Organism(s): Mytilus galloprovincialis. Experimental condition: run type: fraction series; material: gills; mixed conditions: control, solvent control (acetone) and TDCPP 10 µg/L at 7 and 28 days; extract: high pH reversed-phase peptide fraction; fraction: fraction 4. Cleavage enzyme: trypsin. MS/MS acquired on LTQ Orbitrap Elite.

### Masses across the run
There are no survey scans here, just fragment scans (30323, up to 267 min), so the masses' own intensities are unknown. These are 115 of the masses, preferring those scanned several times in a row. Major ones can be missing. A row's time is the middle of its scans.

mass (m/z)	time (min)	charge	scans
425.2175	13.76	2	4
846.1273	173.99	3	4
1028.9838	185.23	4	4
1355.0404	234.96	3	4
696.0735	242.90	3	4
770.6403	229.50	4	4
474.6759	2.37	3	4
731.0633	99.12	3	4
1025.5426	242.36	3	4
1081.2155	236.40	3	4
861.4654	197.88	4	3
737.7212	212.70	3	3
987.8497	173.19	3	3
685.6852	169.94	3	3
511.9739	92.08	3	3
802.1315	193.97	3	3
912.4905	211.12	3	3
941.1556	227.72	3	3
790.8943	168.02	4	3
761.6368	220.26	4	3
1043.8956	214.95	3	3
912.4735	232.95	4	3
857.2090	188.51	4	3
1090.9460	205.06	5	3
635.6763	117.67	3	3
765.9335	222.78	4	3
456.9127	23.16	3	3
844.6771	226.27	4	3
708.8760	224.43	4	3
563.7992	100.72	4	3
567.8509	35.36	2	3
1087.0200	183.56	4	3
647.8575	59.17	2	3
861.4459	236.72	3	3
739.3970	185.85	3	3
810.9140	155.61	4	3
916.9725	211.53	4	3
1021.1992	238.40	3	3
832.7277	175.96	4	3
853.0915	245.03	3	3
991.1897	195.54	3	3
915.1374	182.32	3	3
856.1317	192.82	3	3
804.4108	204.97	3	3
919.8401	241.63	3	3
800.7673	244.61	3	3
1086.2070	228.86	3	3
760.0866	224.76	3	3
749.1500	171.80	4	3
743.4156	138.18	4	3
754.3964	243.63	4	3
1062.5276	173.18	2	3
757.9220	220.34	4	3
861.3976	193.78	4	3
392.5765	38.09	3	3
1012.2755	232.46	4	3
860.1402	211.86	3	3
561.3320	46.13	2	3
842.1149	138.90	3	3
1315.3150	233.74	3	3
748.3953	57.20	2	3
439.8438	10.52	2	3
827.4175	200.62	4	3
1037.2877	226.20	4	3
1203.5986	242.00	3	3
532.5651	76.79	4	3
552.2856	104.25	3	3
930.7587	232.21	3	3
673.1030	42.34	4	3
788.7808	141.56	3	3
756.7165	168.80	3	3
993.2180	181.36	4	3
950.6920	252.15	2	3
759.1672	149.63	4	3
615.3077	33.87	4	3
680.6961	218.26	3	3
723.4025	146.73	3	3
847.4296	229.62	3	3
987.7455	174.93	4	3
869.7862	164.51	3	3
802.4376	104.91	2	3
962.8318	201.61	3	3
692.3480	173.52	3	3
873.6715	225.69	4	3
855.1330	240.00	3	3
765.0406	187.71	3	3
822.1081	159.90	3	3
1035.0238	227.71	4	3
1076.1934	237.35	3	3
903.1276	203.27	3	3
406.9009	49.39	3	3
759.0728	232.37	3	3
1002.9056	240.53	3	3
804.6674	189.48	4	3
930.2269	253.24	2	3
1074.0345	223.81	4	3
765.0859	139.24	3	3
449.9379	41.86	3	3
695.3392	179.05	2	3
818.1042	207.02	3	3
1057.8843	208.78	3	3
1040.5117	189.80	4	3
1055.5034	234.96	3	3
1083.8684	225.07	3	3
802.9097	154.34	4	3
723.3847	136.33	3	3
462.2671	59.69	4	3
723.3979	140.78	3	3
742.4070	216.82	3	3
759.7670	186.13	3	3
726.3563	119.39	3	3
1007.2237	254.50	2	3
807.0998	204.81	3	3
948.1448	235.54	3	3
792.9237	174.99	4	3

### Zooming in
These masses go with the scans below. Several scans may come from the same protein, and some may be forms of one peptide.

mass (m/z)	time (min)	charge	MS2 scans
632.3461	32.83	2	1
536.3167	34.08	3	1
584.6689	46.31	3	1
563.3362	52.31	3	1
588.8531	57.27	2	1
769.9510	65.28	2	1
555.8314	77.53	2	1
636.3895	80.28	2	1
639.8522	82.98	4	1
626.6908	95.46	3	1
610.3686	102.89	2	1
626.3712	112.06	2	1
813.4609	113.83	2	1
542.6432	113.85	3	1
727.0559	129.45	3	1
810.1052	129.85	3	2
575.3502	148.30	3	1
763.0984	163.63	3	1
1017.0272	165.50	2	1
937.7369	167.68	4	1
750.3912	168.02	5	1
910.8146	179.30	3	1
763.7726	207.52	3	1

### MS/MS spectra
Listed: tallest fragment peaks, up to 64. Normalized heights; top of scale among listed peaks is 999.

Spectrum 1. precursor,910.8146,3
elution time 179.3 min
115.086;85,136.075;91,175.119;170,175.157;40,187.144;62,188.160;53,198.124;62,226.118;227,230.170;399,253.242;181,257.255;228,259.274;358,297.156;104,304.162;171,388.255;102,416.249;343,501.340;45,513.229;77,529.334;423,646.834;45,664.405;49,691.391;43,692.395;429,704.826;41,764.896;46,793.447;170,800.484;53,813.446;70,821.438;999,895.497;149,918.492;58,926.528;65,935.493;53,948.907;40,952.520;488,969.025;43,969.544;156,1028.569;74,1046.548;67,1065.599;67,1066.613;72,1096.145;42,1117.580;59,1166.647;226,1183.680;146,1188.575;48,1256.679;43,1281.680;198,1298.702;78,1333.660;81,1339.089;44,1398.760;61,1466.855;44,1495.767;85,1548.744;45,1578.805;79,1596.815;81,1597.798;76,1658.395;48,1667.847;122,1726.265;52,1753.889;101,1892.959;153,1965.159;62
Annotation: imm. Y 136.075; y1 175.119; internal PQ-CO 198.124; internal PQ 226.118; cleaved tag 230.170; internal PQA 297.156; y2 304.162; a1 388.255; b1 416.249; a2 501.340; internal PQATD 513.229; b2 529.334; a3 664.405; b3 692.395; a4 793.447; b4 821.438; y7-NH3 895.497; b5 918.492; y8-NH3 952.520; y8 969.544; b6 1046.548; y9-NH3 1065.599; b7 1117.580; y10-NH3 1166.647; y10 1183.680; y11-NH3 1281.680; y11 1298.702; b9 1333.660; y13-NH3 1495.767; y14-NH3 1596.815; y15-NH3 1667.847; y17-NH3 1892.959
Ranking:
1. (tmt)-WLYEPQATDVDTLGPLIREER (near certain)
Protein: PLAT domain-containing protein (MGAL_10B012719, A0A8B6GGR0)

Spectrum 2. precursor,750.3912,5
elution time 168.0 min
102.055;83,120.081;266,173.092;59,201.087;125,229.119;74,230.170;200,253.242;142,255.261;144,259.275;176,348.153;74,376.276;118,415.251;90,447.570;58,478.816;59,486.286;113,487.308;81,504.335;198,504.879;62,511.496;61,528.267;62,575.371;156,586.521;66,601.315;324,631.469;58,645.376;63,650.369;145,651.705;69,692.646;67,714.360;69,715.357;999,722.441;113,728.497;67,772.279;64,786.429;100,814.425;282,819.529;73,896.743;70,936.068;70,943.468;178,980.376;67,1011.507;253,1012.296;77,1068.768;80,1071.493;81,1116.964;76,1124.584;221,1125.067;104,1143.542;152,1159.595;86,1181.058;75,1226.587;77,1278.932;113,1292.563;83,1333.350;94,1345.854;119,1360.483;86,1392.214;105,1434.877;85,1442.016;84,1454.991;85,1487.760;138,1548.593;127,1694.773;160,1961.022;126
Annotation: imm. E 102.055; imm. F 120.081; internal EA-CO 173.092; internal EA 201.087; internal VE 229.119; cleaved tag 230.170; internal AEF 348.153; y1 376.276; b2 415.251; b3 486.286; y2-NH3 487.308; y2 504.335; y3 575.371; b4 601.315; internal SAEK(tmt) 645.376; b5 715.357; y4 722.441; a6 786.429; b6 814.425; b7 943.468; y6 1011.507; b9 1143.542
Ranking:
1. (tmt)-ANADNVEAEFVVESAEK(tmt)PGHAIC(cam)EFAQK(tmt) (very likely)
Protein: UspA domain-containing protein (MGAL_10B072729, A0A8B6GM25)

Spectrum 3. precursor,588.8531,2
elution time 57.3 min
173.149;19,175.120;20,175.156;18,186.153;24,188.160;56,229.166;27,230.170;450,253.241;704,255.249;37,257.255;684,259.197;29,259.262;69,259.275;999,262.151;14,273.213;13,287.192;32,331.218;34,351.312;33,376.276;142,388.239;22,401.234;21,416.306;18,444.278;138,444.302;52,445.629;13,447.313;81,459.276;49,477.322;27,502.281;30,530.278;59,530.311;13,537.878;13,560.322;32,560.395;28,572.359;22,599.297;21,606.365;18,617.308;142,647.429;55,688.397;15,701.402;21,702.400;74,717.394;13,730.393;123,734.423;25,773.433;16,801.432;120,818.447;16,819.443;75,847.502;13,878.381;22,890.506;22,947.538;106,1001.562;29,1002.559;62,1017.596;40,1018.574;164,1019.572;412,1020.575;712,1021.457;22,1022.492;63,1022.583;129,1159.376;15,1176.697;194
Annotation: cleaved tag 230.170; a1 259.197; b1 287.192; y1 376.276; b3 401.234; y2 447.313; a4 502.281; b4 530.278; y3 560.395; b5-H2O 599.297; b5 617.308; y4 647.429; a6 702.400; b6 730.393; a7 773.433; b7 801.432; y7 890.506; prec 1176.697
Ranking:
1. (tmt)-GGGESLAK(tmt) (very likely)
Protein: Cytosolic Fe-S cluster assembly factor NUBP2 homolog (MGAL_10B049070, A0A8B6G1H5)

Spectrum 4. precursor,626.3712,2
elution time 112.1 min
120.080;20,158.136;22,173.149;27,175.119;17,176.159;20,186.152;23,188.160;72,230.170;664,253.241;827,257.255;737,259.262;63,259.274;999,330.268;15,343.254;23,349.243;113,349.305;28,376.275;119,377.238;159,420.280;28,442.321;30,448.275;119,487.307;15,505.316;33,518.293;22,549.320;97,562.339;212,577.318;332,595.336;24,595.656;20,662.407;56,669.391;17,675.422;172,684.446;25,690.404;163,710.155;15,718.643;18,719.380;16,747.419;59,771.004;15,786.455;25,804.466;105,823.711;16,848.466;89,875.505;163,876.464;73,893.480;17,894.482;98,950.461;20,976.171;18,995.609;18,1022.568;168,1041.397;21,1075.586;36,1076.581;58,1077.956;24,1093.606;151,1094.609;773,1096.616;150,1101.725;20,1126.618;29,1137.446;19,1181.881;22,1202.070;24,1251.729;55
Annotation: imm. F 120.080; cleaved tag 230.170; a1 349.243; y1 376.275; b1 377.238; a2 420.280; b2 448.275; y2-H2O 487.307; y2 505.316; a3 549.320; y3 562.339; b3 577.318; a4 662.407; y4 675.422; b4 690.404; b5 747.419; y5-H2O 786.455; y5 804.466; a6 848.466; y6 875.505; b6 876.464; prec 1251.729
Ranking:
1. (tmt)-FAELGEK(tmt) (near certain)
Protein: Protein disulfide-isomerase (MGAL_10B041861, A0A8B6G1S8)

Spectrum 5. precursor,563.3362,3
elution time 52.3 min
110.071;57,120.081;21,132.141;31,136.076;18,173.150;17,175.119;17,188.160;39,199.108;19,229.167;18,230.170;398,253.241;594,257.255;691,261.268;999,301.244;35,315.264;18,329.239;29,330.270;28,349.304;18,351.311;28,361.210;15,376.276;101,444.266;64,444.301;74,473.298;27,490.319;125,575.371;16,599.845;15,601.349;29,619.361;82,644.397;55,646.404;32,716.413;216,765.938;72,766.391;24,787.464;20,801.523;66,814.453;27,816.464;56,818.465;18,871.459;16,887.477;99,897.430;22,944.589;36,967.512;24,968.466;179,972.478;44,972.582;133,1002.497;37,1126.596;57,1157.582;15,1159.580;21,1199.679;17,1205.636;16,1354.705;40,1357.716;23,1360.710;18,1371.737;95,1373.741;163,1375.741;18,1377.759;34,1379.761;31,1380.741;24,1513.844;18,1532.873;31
Annotation: cleaved tag 230.170; a1 301.244; b1 329.239; y1 376.276; b2 444.266; y2 490.319; b7++ 599.845; b3 801.523; y6 887.477
Ranking:
1. (tmt)-VDK(tmt)PNADNK(tmt) (likely)
Protein: Uncharacterized protein (MGAL_10B030520, A0A8B6GUG2), if the peptide is right

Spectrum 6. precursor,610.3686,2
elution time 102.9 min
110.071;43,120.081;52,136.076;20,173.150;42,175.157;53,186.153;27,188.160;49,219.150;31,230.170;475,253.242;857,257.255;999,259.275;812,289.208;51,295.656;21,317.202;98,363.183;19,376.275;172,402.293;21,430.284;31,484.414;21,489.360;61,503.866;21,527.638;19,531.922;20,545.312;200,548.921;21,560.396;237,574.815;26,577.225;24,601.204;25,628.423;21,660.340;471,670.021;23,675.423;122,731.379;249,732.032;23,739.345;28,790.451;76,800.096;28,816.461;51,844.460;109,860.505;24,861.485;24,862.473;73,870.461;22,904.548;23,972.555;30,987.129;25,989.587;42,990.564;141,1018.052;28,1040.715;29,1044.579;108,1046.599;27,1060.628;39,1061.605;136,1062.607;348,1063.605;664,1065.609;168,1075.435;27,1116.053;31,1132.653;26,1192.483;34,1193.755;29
Annotation: cleaved tag 230.170; a1 289.208; b1 317.202; y1 376.275; a2 402.293; b2 430.284; y2 489.360; b3 545.312; y3 560.396; b4 660.340; y4 675.423; b5 731.379; y5 790.451; a6 816.461; b6 844.460
Ranking:
1. (tmt)-SIDDALK(tmt) (near certain)
Protein: Mutator-like transposase domain-containing protein (MGAL_10B016547, A0A8B6EPZ5)

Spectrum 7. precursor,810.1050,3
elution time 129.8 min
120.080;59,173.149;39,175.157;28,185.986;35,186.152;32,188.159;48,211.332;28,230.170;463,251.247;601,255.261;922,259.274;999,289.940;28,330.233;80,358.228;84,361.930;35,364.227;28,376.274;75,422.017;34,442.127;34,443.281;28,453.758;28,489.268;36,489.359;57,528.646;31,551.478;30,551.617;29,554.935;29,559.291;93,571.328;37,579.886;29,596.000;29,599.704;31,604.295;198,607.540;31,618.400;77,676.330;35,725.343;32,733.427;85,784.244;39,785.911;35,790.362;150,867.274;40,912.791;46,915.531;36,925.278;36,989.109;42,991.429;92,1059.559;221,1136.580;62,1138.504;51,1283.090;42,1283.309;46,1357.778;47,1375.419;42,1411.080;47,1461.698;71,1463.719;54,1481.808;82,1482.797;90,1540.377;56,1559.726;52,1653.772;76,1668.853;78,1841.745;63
Annotation: imm. F 120.080; cleaved tag 230.170; a1 330.233; b1 358.228; y1 376.274; b2 489.268; y2 489.359; b3 604.295; y3 618.400; y4 733.427; b5 790.362; b8 991.429; b9 1138.504
Ranking:
1. (tmt)-QMDADGSGFLSK(tmt)DEIK(tmt) (near certain)
Protein: Sulfhydryl light chain (MGAL_10B031769, A0A8B6CFE5)

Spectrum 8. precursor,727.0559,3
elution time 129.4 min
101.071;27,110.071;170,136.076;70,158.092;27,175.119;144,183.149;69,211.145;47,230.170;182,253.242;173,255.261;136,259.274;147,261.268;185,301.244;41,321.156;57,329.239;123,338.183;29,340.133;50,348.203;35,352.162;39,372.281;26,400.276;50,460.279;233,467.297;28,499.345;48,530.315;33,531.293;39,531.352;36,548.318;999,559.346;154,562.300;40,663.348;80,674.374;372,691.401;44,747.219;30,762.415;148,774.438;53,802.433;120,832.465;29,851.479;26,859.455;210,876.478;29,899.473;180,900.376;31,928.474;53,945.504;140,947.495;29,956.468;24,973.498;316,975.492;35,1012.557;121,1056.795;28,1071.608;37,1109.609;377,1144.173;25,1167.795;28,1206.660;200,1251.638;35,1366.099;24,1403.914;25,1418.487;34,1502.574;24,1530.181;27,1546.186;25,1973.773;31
Annotation: imm. Q 101.071; imm. H 110.071; imm. Y 136.076; y1-NH3 158.092; y1 175.119; internal PL-CO 183.149; internal PL 211.145; cleaved tag 230.170; a1 301.244; y2-NH3 321.156; b1 329.239; y2 338.183; internal PLH 348.203; internal HVD 352.162; b2 460.279; y4-NH3 531.293; a3 531.352; y4 548.318; b3 559.346; internal PLHVD 562.300; y5 663.348; b4 674.374; y6 762.415; a5 774.438; b5 802.433; b6 859.455; y7 899.473; a7 945.504; b7-NH3 956.468; b7 973.498; y8 1012.557; y9 1109.609; y10 1206.660
Ranking:
1. (tmt)-VMVDQGNPPLHVDPIYR (near certain)
Protein: Uncharacterized protein (MGAL_10B055846, A0A8B6FNK9)

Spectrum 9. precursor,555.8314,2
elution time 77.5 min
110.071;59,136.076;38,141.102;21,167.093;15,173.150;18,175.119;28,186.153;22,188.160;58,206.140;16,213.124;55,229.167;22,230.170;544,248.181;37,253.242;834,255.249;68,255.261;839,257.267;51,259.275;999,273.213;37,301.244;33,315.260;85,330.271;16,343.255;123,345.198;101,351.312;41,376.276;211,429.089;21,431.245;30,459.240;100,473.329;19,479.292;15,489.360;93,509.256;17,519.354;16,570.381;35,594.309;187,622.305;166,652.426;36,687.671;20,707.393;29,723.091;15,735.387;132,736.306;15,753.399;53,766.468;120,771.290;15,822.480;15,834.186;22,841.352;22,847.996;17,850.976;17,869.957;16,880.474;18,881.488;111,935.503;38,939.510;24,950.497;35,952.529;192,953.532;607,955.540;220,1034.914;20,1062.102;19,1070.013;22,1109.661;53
Annotation: none made
Ranking: not identified

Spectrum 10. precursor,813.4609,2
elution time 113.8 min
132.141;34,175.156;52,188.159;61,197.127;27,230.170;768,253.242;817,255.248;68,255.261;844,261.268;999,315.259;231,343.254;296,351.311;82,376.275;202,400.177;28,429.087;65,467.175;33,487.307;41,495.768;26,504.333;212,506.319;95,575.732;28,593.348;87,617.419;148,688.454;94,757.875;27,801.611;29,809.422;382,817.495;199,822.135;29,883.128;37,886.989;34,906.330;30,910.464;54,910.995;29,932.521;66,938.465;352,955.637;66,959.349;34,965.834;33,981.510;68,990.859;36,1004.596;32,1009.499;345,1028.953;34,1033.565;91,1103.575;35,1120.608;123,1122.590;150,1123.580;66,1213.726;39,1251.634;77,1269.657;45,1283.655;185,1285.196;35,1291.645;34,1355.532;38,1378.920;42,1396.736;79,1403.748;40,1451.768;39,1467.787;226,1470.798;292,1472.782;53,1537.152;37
Annotation: cleaved tag 230.170; a1 315.259; b1 343.254; y1 376.275; internal YSTD 467.175; y2-NH3 487.307; y2 504.333; b2 506.319; b3 593.348; y3 617.419; y4 688.454; b5 809.422; y5 817.495; a6 910.464; y6 932.521; b6 938.465; a7 981.510; b7 1009.499; y7 1033.565; y8-NH3 1103.575; y8 1120.608; b8 1122.590; y9 1283.655
Ranking:
1. (tmt)-LYSTDEALQK(tmt) (near certain)
Protein: Enoyl-CoA delta isomerase 1, mitochondrial (MGAL_10B027626, A0A8B6DKX6)

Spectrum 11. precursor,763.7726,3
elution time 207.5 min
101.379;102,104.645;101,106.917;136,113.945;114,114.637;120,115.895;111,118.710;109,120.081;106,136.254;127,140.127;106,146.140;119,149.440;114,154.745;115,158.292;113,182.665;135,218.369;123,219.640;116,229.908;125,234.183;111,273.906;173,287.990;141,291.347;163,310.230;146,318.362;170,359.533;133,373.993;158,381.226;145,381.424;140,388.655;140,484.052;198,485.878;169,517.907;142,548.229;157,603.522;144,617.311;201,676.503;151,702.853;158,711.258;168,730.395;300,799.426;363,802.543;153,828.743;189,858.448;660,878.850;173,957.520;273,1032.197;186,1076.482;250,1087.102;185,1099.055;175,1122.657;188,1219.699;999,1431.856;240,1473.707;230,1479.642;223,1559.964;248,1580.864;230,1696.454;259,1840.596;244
Annotation: b5 617.311; b6 730.395; y7 799.426; b7 858.448; b8 957.520; y10 1122.657; y11 1219.699; y13 1431.856
Ranking:
1. (tmt)-GGEGSLQVLPPLIDVIPEAR (very likely)
Protein: Intraflagellar transport protein 56 (MGAL_10B033604, A0A8B6C9P1)

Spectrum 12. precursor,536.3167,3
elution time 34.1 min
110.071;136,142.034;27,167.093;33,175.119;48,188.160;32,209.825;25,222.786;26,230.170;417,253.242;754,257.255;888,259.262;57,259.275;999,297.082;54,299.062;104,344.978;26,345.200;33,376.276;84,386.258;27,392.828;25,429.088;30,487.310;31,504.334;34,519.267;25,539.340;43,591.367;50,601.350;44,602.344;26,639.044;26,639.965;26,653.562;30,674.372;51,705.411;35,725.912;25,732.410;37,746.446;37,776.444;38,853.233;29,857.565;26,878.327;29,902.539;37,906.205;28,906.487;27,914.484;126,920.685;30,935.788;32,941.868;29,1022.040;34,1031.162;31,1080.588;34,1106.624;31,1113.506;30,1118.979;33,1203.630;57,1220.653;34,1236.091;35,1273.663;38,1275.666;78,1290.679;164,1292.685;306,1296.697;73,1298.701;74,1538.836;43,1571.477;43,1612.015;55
Annotation: cleaved tag 230.170; b1 345.200; y1 376.276; y2-NH3 487.310; y2 504.334; y3 591.367; y4 705.411; y5 776.444; b4 902.539
Ranking:
1. (tmt)-DK(tmt)EANSQK(tmt) (very likely)
Protein: Phospholipid-transporting ATPase (MGAL_10B092255A, A0A8B6BRC8)

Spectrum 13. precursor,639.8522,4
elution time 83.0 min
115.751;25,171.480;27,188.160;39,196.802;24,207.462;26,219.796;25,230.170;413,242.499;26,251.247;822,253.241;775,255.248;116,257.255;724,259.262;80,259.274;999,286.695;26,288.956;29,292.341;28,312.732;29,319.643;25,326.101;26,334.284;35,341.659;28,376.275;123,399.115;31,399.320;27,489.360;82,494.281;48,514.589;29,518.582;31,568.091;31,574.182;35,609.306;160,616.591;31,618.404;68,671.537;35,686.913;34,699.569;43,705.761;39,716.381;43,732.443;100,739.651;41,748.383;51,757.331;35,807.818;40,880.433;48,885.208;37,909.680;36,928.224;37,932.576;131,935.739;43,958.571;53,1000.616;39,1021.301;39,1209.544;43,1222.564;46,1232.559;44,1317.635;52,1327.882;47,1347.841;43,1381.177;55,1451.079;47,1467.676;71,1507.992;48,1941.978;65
Annotation: cleaved tag 230.170; y1 376.275; y2 489.360; b2 494.281; b3 609.306; y3 618.404; y4 732.443; b4-NH3 748.383; b5 880.433; b9-NH3 1222.564; b11 1467.676
Ranking:
1. (tmt)-TYDRDNSGTIDK(tmt)NELK(tmt) (very likely)
Protein: EF-hand domain-containing protein (MGAL_10B069027, A0A8B6C1I8)

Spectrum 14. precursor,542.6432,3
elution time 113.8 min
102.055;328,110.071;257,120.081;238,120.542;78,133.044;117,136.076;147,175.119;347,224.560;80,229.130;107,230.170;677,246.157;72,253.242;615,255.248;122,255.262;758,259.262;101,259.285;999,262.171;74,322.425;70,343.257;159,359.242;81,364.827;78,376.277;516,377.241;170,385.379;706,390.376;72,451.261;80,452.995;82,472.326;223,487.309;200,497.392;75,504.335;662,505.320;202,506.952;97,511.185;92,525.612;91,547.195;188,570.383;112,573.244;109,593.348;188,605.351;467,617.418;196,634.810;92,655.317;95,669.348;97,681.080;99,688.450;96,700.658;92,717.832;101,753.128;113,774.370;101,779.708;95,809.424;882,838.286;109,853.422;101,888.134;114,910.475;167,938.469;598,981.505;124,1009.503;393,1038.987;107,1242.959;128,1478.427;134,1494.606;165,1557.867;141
The same neutral mass as scan 10, at another charge and at about the same time. Recurring here: scan 10's b3, b5, b6, b7, y1, y2, y3 and y4.
Annotation: imm. E 102.055; imm. Y 136.076; cleaved tag 230.170; b1 343.257; y1 376.277; y2-NH3 487.309; y2 504.335; b3 593.348; y3 617.418; y4 688.450; b5 809.424; a6 910.475; b6 938.469; a7 981.505; b7 1009.503
Ranking:
1. (tmt)-LYSTDEALQK(tmt) (near certain)
Protein: Enoyl-CoA delta isomerase 1, mitochondrial (MGAL_10B027626, A0A8B6DKX6)

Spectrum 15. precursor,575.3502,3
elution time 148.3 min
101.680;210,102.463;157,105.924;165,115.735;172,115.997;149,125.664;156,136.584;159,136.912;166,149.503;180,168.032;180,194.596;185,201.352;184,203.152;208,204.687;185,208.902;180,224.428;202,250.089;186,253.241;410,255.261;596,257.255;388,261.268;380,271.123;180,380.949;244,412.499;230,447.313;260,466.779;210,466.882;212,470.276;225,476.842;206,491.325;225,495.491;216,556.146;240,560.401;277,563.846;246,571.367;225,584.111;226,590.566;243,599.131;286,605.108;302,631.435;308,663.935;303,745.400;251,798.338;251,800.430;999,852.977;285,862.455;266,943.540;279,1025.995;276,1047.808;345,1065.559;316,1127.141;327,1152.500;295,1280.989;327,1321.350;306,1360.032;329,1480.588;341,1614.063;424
Annotation: y2 447.313; y3 560.401; b3 571.367; y4 631.435; b5 800.430
Ranking:
1. (tmt)-LLDNDPPVALAK(tmt) (very likely)
Protein: Protein disulfide-isomerase (MGAL_10B041861, A0A8B6G1S8)

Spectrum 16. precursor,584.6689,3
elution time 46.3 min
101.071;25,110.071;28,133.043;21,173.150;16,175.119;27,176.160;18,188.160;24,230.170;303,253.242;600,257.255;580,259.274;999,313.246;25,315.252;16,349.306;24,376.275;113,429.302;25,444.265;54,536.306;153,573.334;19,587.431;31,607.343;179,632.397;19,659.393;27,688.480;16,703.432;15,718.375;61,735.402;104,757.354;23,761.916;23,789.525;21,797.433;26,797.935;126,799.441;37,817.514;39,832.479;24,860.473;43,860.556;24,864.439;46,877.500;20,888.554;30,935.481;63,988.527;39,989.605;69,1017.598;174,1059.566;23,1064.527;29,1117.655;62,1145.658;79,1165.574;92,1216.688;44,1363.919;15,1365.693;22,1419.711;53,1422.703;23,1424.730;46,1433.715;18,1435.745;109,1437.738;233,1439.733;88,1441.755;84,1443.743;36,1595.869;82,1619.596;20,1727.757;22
Annotation: imm. Q 101.071; imm. C(cam) 133.043; cleaved tag 230.170; y1 376.275; y2 536.306; b6++ 573.334; b1 587.431; y3 607.343; b2 688.480; y4-NH3 718.375; y4 735.402; a3 789.525; b3 817.514; a4 860.556; y5 864.439; b4 888.554; y6 935.481; a5 989.605; b5 1017.598; y7 1064.527; a6 1117.655; b6 1145.658; y8 1165.574; b7 1216.688
Ranking:
1. (tmt)-K(tmt)TEAEQAC(cam)K(tmt) (near certain)
Protein: Uncharacterized protein (MGAL_10B026465, A0A8B6G8X2)

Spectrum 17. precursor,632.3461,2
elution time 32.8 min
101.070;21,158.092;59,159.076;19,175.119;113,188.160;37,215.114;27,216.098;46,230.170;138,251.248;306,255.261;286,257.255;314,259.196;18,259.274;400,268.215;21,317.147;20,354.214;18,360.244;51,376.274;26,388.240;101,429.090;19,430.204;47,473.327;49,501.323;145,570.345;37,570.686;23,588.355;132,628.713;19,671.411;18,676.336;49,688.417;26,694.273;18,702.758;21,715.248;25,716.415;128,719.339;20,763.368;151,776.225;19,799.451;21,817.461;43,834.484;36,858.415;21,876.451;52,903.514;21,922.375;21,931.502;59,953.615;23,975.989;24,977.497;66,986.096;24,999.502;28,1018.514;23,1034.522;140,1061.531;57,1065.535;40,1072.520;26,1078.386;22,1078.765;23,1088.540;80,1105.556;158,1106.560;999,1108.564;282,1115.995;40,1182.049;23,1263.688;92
Annotation: imm. Q 101.070; y1-NH3 158.092; y1 175.119; y2-NH3 215.114; cleaved tag 230.170; a1 259.196; internal SQT 317.147; a2 360.244; b2 388.240; y4-NH3 430.204; a3 473.327; b3 501.323; b4-H2O 570.345; b4 588.355; y6 676.336; a5 688.417; b5 716.415; y7 763.368; b6-H2O 799.451; b6 817.461; y8 876.451; a7 903.514; b7 931.502; y9 977.497; prec 1263.688
Ranking:
1. (tmt)-GTISQTNTGR (near certain)
Protein: Mannose receptor, C type (MGAL_10B012859, A0A8B6HBZ2)

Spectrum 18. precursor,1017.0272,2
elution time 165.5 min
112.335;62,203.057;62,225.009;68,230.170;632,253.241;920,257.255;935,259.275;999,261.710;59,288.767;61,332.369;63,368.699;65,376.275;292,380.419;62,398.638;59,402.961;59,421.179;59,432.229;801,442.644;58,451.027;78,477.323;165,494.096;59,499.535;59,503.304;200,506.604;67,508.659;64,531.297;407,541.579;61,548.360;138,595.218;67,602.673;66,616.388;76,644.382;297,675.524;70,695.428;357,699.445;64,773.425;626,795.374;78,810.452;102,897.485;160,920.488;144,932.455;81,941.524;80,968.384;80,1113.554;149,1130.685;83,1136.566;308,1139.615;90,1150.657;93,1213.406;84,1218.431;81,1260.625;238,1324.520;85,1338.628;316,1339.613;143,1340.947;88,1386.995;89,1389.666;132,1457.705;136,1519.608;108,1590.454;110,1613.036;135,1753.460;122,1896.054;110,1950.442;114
Annotation: cleaved tag 230.170; y1 376.275; b2 432.229; y2 477.323; a3 503.304; b3 531.297; y3 548.360; a4 616.388; b4 644.382; y4 695.428; b5 773.425; y5 810.452; y6 897.485; b6 920.488; y8 1113.554; b8 1136.566; y9 1260.625; b10 1338.628; y10 1389.666
Ranking:
1. (tmt)-SDVLEFTDSDFATK(tmt) (near certain)
Protein: Protein disulfide-isomerase (MGAL_10B041861, A0A8B6G1S8)

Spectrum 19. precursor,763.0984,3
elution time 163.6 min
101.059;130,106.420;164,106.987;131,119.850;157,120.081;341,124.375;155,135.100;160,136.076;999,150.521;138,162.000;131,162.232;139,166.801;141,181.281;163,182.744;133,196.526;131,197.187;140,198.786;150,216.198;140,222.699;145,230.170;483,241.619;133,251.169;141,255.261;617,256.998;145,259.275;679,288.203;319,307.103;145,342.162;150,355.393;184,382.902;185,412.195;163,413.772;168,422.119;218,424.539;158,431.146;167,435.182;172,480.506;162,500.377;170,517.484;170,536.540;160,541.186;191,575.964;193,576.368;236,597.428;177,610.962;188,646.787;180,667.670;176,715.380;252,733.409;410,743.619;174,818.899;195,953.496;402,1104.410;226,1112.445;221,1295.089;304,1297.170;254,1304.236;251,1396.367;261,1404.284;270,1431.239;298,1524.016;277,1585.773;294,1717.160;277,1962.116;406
Annotation: none made
Ranking: unassigned

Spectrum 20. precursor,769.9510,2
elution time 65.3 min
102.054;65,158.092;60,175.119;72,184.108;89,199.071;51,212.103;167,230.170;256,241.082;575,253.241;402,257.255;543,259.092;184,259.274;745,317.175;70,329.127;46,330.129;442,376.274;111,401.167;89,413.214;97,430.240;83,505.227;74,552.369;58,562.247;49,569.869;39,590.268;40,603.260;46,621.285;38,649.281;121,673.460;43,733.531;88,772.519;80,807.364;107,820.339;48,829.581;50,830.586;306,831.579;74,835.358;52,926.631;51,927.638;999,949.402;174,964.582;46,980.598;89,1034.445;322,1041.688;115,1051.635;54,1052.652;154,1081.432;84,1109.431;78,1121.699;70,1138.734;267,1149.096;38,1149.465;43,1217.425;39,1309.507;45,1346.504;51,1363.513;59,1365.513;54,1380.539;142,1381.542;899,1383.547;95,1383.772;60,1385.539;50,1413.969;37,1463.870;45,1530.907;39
Annotation: a1 102.054; cleaved tag 230.170; b2-H2O 241.082; b2 259.092; b3 330.129; y1 376.274; b4 401.167; internal PPK(tmt) 552.369; y6++ 569.869; y2 733.531; y3 830.586; y4 927.638; y5 1041.688; y6-NH3 1121.699; y6 1138.734
Ranking:
1. (ac)-SEAAPNPPK(tmt)K(tmt) (near certain)
Protein: Large ribosomal subunit protein eL33 (MGAL_10B075712, A0A8B6D618)

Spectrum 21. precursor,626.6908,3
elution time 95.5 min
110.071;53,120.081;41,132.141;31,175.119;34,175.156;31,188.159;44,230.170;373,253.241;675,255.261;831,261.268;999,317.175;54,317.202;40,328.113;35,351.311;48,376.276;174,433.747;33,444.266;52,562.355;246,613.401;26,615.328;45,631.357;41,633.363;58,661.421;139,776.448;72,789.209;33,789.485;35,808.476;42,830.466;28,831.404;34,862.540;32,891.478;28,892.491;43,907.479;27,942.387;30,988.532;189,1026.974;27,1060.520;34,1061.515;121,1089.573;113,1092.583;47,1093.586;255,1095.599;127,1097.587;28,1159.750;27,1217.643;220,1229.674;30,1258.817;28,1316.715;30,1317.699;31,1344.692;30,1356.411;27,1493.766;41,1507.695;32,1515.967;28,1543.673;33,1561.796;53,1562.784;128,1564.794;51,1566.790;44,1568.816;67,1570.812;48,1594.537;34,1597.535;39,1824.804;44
Annotation: cleaved tag 230.170; b1 317.202; y1 376.276; y2 562.355; y3 661.421; y4 776.448; b3 789.485; y5 891.478; y6 988.532; y7 1089.573; b7 1217.643; b8 1316.715
Ranking:
1. (tmt)-SK(tmt)DTPDDVWK(tmt) (near certain)
Protein: THO complex subunit 4 (MGAL_10B069846, A0A8B6CH34)

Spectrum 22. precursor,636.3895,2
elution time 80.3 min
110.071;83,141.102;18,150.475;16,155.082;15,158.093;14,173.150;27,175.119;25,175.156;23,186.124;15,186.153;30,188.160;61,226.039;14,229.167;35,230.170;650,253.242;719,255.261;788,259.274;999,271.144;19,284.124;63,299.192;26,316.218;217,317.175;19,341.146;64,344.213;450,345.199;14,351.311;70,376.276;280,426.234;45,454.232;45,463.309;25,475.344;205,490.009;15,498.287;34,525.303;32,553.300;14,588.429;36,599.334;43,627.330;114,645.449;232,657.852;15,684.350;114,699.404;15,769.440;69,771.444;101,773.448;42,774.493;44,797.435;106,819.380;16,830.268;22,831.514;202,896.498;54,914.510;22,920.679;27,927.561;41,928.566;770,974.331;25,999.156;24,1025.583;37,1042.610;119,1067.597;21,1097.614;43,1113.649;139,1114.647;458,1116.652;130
Annotation: cleaved tag 230.170; internal PGE 284.124; a1 316.218; internal PGEG 341.146; b1 344.213; y1 376.276; internal PGEGI 454.232; y2 475.344; b3 498.287; internal PGEGIV 553.300; y3 588.429; a4 599.334; b4 627.330; y4 645.449; b5 684.350; a6 769.440; y5 774.493; b6 797.435; y6 831.514; b7 896.498; y7 928.566
Ranking:
1. (tmt)-NPGEGIVK(tmt) (near certain)
Protein: PLAT domain-containing protein (MGAL_10B012719, A0A8B6GGR0)

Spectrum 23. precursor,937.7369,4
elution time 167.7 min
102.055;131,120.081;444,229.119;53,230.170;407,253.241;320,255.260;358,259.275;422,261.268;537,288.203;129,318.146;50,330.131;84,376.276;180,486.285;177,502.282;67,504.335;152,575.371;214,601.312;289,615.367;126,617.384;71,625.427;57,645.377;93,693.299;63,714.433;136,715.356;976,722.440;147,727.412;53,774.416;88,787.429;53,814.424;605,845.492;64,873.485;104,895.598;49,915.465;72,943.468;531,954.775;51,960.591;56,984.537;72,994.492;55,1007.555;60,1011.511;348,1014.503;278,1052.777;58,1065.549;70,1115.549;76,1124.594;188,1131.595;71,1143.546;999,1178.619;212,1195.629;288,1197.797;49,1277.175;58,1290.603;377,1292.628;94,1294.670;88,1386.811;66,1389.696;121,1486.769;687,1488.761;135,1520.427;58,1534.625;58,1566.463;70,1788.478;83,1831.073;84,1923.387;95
Same neutral mass as scan 2, in a different charge state and at about the same time. Shared peaks include that scan's b6, b7, b9, y1, y2, y3, y4 and y6.
Annotation: imm. E 102.055; imm. F 120.081; internal VE 229.119; cleaved tag 230.170; internal EAE 330.131; y1 376.276; b3 486.285; y2 504.335; y3 575.371; b4 601.312; internal SAEK(tmt) 645.377; b5 715.356; y4 722.440; b6 814.424; b7 943.468; y6-NH3 994.492; y6 1011.511; b8 1014.503; a9 1115.549; y7 1124.594; b17++ 1131.595; b9 1143.546; y8-NH3 1178.619; y8 1195.629; b10 1290.603; y19-NH3++ 1294.670; b11 1389.696; y11 1486.769; b12 1488.761
Ranking:
1. (tmt)-ANADNVEAEFVVESAEK(tmt)PGHAIC(cam)EFAQK(tmt) (near certain)
Protein: UspA domain-containing protein (MGAL_10B072729, A0A8B6GM25)

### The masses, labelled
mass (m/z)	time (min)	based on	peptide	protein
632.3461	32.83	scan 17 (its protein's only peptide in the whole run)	(tmt)-GTISQTNTGR	Mannose receptor, C type (A0A8B6HBZ2) (rests on one peptide)
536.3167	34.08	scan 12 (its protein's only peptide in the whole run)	(tmt)-DK(tmt)EANSQK(tmt)	Phospholipid-transporting ATPase (A0A8B6BRC8) (rests on one peptide)
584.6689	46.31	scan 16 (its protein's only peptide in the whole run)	(tmt)-K(tmt)TEAEQAC(cam)K(tmt)	Uncharacterized protein (A0A8B6G8X2) (rests on one peptide)
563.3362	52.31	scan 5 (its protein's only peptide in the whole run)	(tmt)-VDK(tmt)PNADNK(tmt) (uncertain)	Uncharacterized protein (A0A8B6GUG2), if the peptide is right (rests on one peptide)
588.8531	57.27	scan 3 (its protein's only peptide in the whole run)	(tmt)-GGGESLAK(tmt)	Cytosolic Fe-S cluster assembly factor NUBP2 homolog (A0A8B6G1H5) (rests on one peptide)
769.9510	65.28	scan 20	(ac)-SEAAPNPPK(tmt)K(tmt)	Large ribosomal subunit protein eL33 (A0A8B6D618)
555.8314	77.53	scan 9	unlabelled	-
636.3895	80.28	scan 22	(tmt)-NPGEGIVK(tmt)	PLAT domain-containing protein (A0A8B6GGR0)
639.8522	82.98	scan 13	(tmt)-TYDRDNSGTIDK(tmt)NELK(tmt)	EF-hand domain-containing protein (A0A8B6C1I8)
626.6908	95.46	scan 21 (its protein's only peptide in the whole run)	(tmt)-SK(tmt)DTPDDVWK(tmt)	THO complex subunit 4 (A0A8B6CH34) (rests on one peptide)
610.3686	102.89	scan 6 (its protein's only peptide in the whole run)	(tmt)-SIDDALK(tmt)	Mutator-like transposase domain-containing protein (A0A8B6EPZ5) (rests on one peptide)
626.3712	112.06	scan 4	(tmt)-FAELGEK(tmt)	Protein disulfide-isomerase (A0A8B6G1S8)
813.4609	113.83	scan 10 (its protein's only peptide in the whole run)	(tmt)-LYSTDEALQK(tmt)	Enoyl-CoA delta isomerase 1, mitochondrial (A0A8B6DKX6) (rests on one peptide)
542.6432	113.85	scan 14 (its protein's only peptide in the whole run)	(tmt)-LYSTDEALQK(tmt)	Enoyl-CoA delta isomerase 1, mitochondrial (A0A8B6DKX6) (rests on one peptide)
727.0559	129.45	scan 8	(tmt)-VMVDQGNPPLHVDPIYR	Uncharacterized protein (A0A8B6FNK9)
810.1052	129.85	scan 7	(tmt)-QMDADGSGFLSK(tmt)DEIK(tmt)	Sulfhydryl light chain (A0A8B6CFE5)
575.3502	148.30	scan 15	(tmt)-LLDNDPPVALAK(tmt)	Protein disulfide-isomerase (A0A8B6G1S8)
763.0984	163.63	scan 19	unlabelled	-
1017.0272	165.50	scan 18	(tmt)-SDVLEFTDSDFATK(tmt)	Protein disulfide-isomerase (A0A8B6G1S8)
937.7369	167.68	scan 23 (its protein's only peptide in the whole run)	(tmt)-ANADNVEAEFVVESAEK(tmt)PGHAIC(cam)EFAQK(tmt)	UspA domain-containing protein (A0A8B6GM25) (rests on one peptide)
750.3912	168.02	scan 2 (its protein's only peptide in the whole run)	(tmt)-ANADNVEAEFVVESAEK(tmt)PGHAIC(cam)EFAQK(tmt)	UspA domain-containing protein (A0A8B6GM25) (rests on one peptide)
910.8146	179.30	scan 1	(tmt)-WLYEPQATDVDTLGPLIREER	PLAT domain-containing protein (A0A8B6GGR0)
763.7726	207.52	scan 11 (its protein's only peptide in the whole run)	(tmt)-GGEGSLQVLPPLIDVIPEAR	Intraflagellar transport protein 56 (A0A8B6C9P1) (rests on one peptide)

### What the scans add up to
- Scans 1 and 22: 2 peptides of PLAT domain-containing protein (MGAL_10B012719, A0A8B6GGR0). These scans cover residues 2047-2067 and 2097-2104 of its 2154 residues.
- Scans 4, 15 and 18: 3 peptides of Protein disulfide-isomerase (MGAL_10B041861, A0A8B6G1S8). These scans cover residues 17-30, 63-74 and 402-408 of its 492 residues.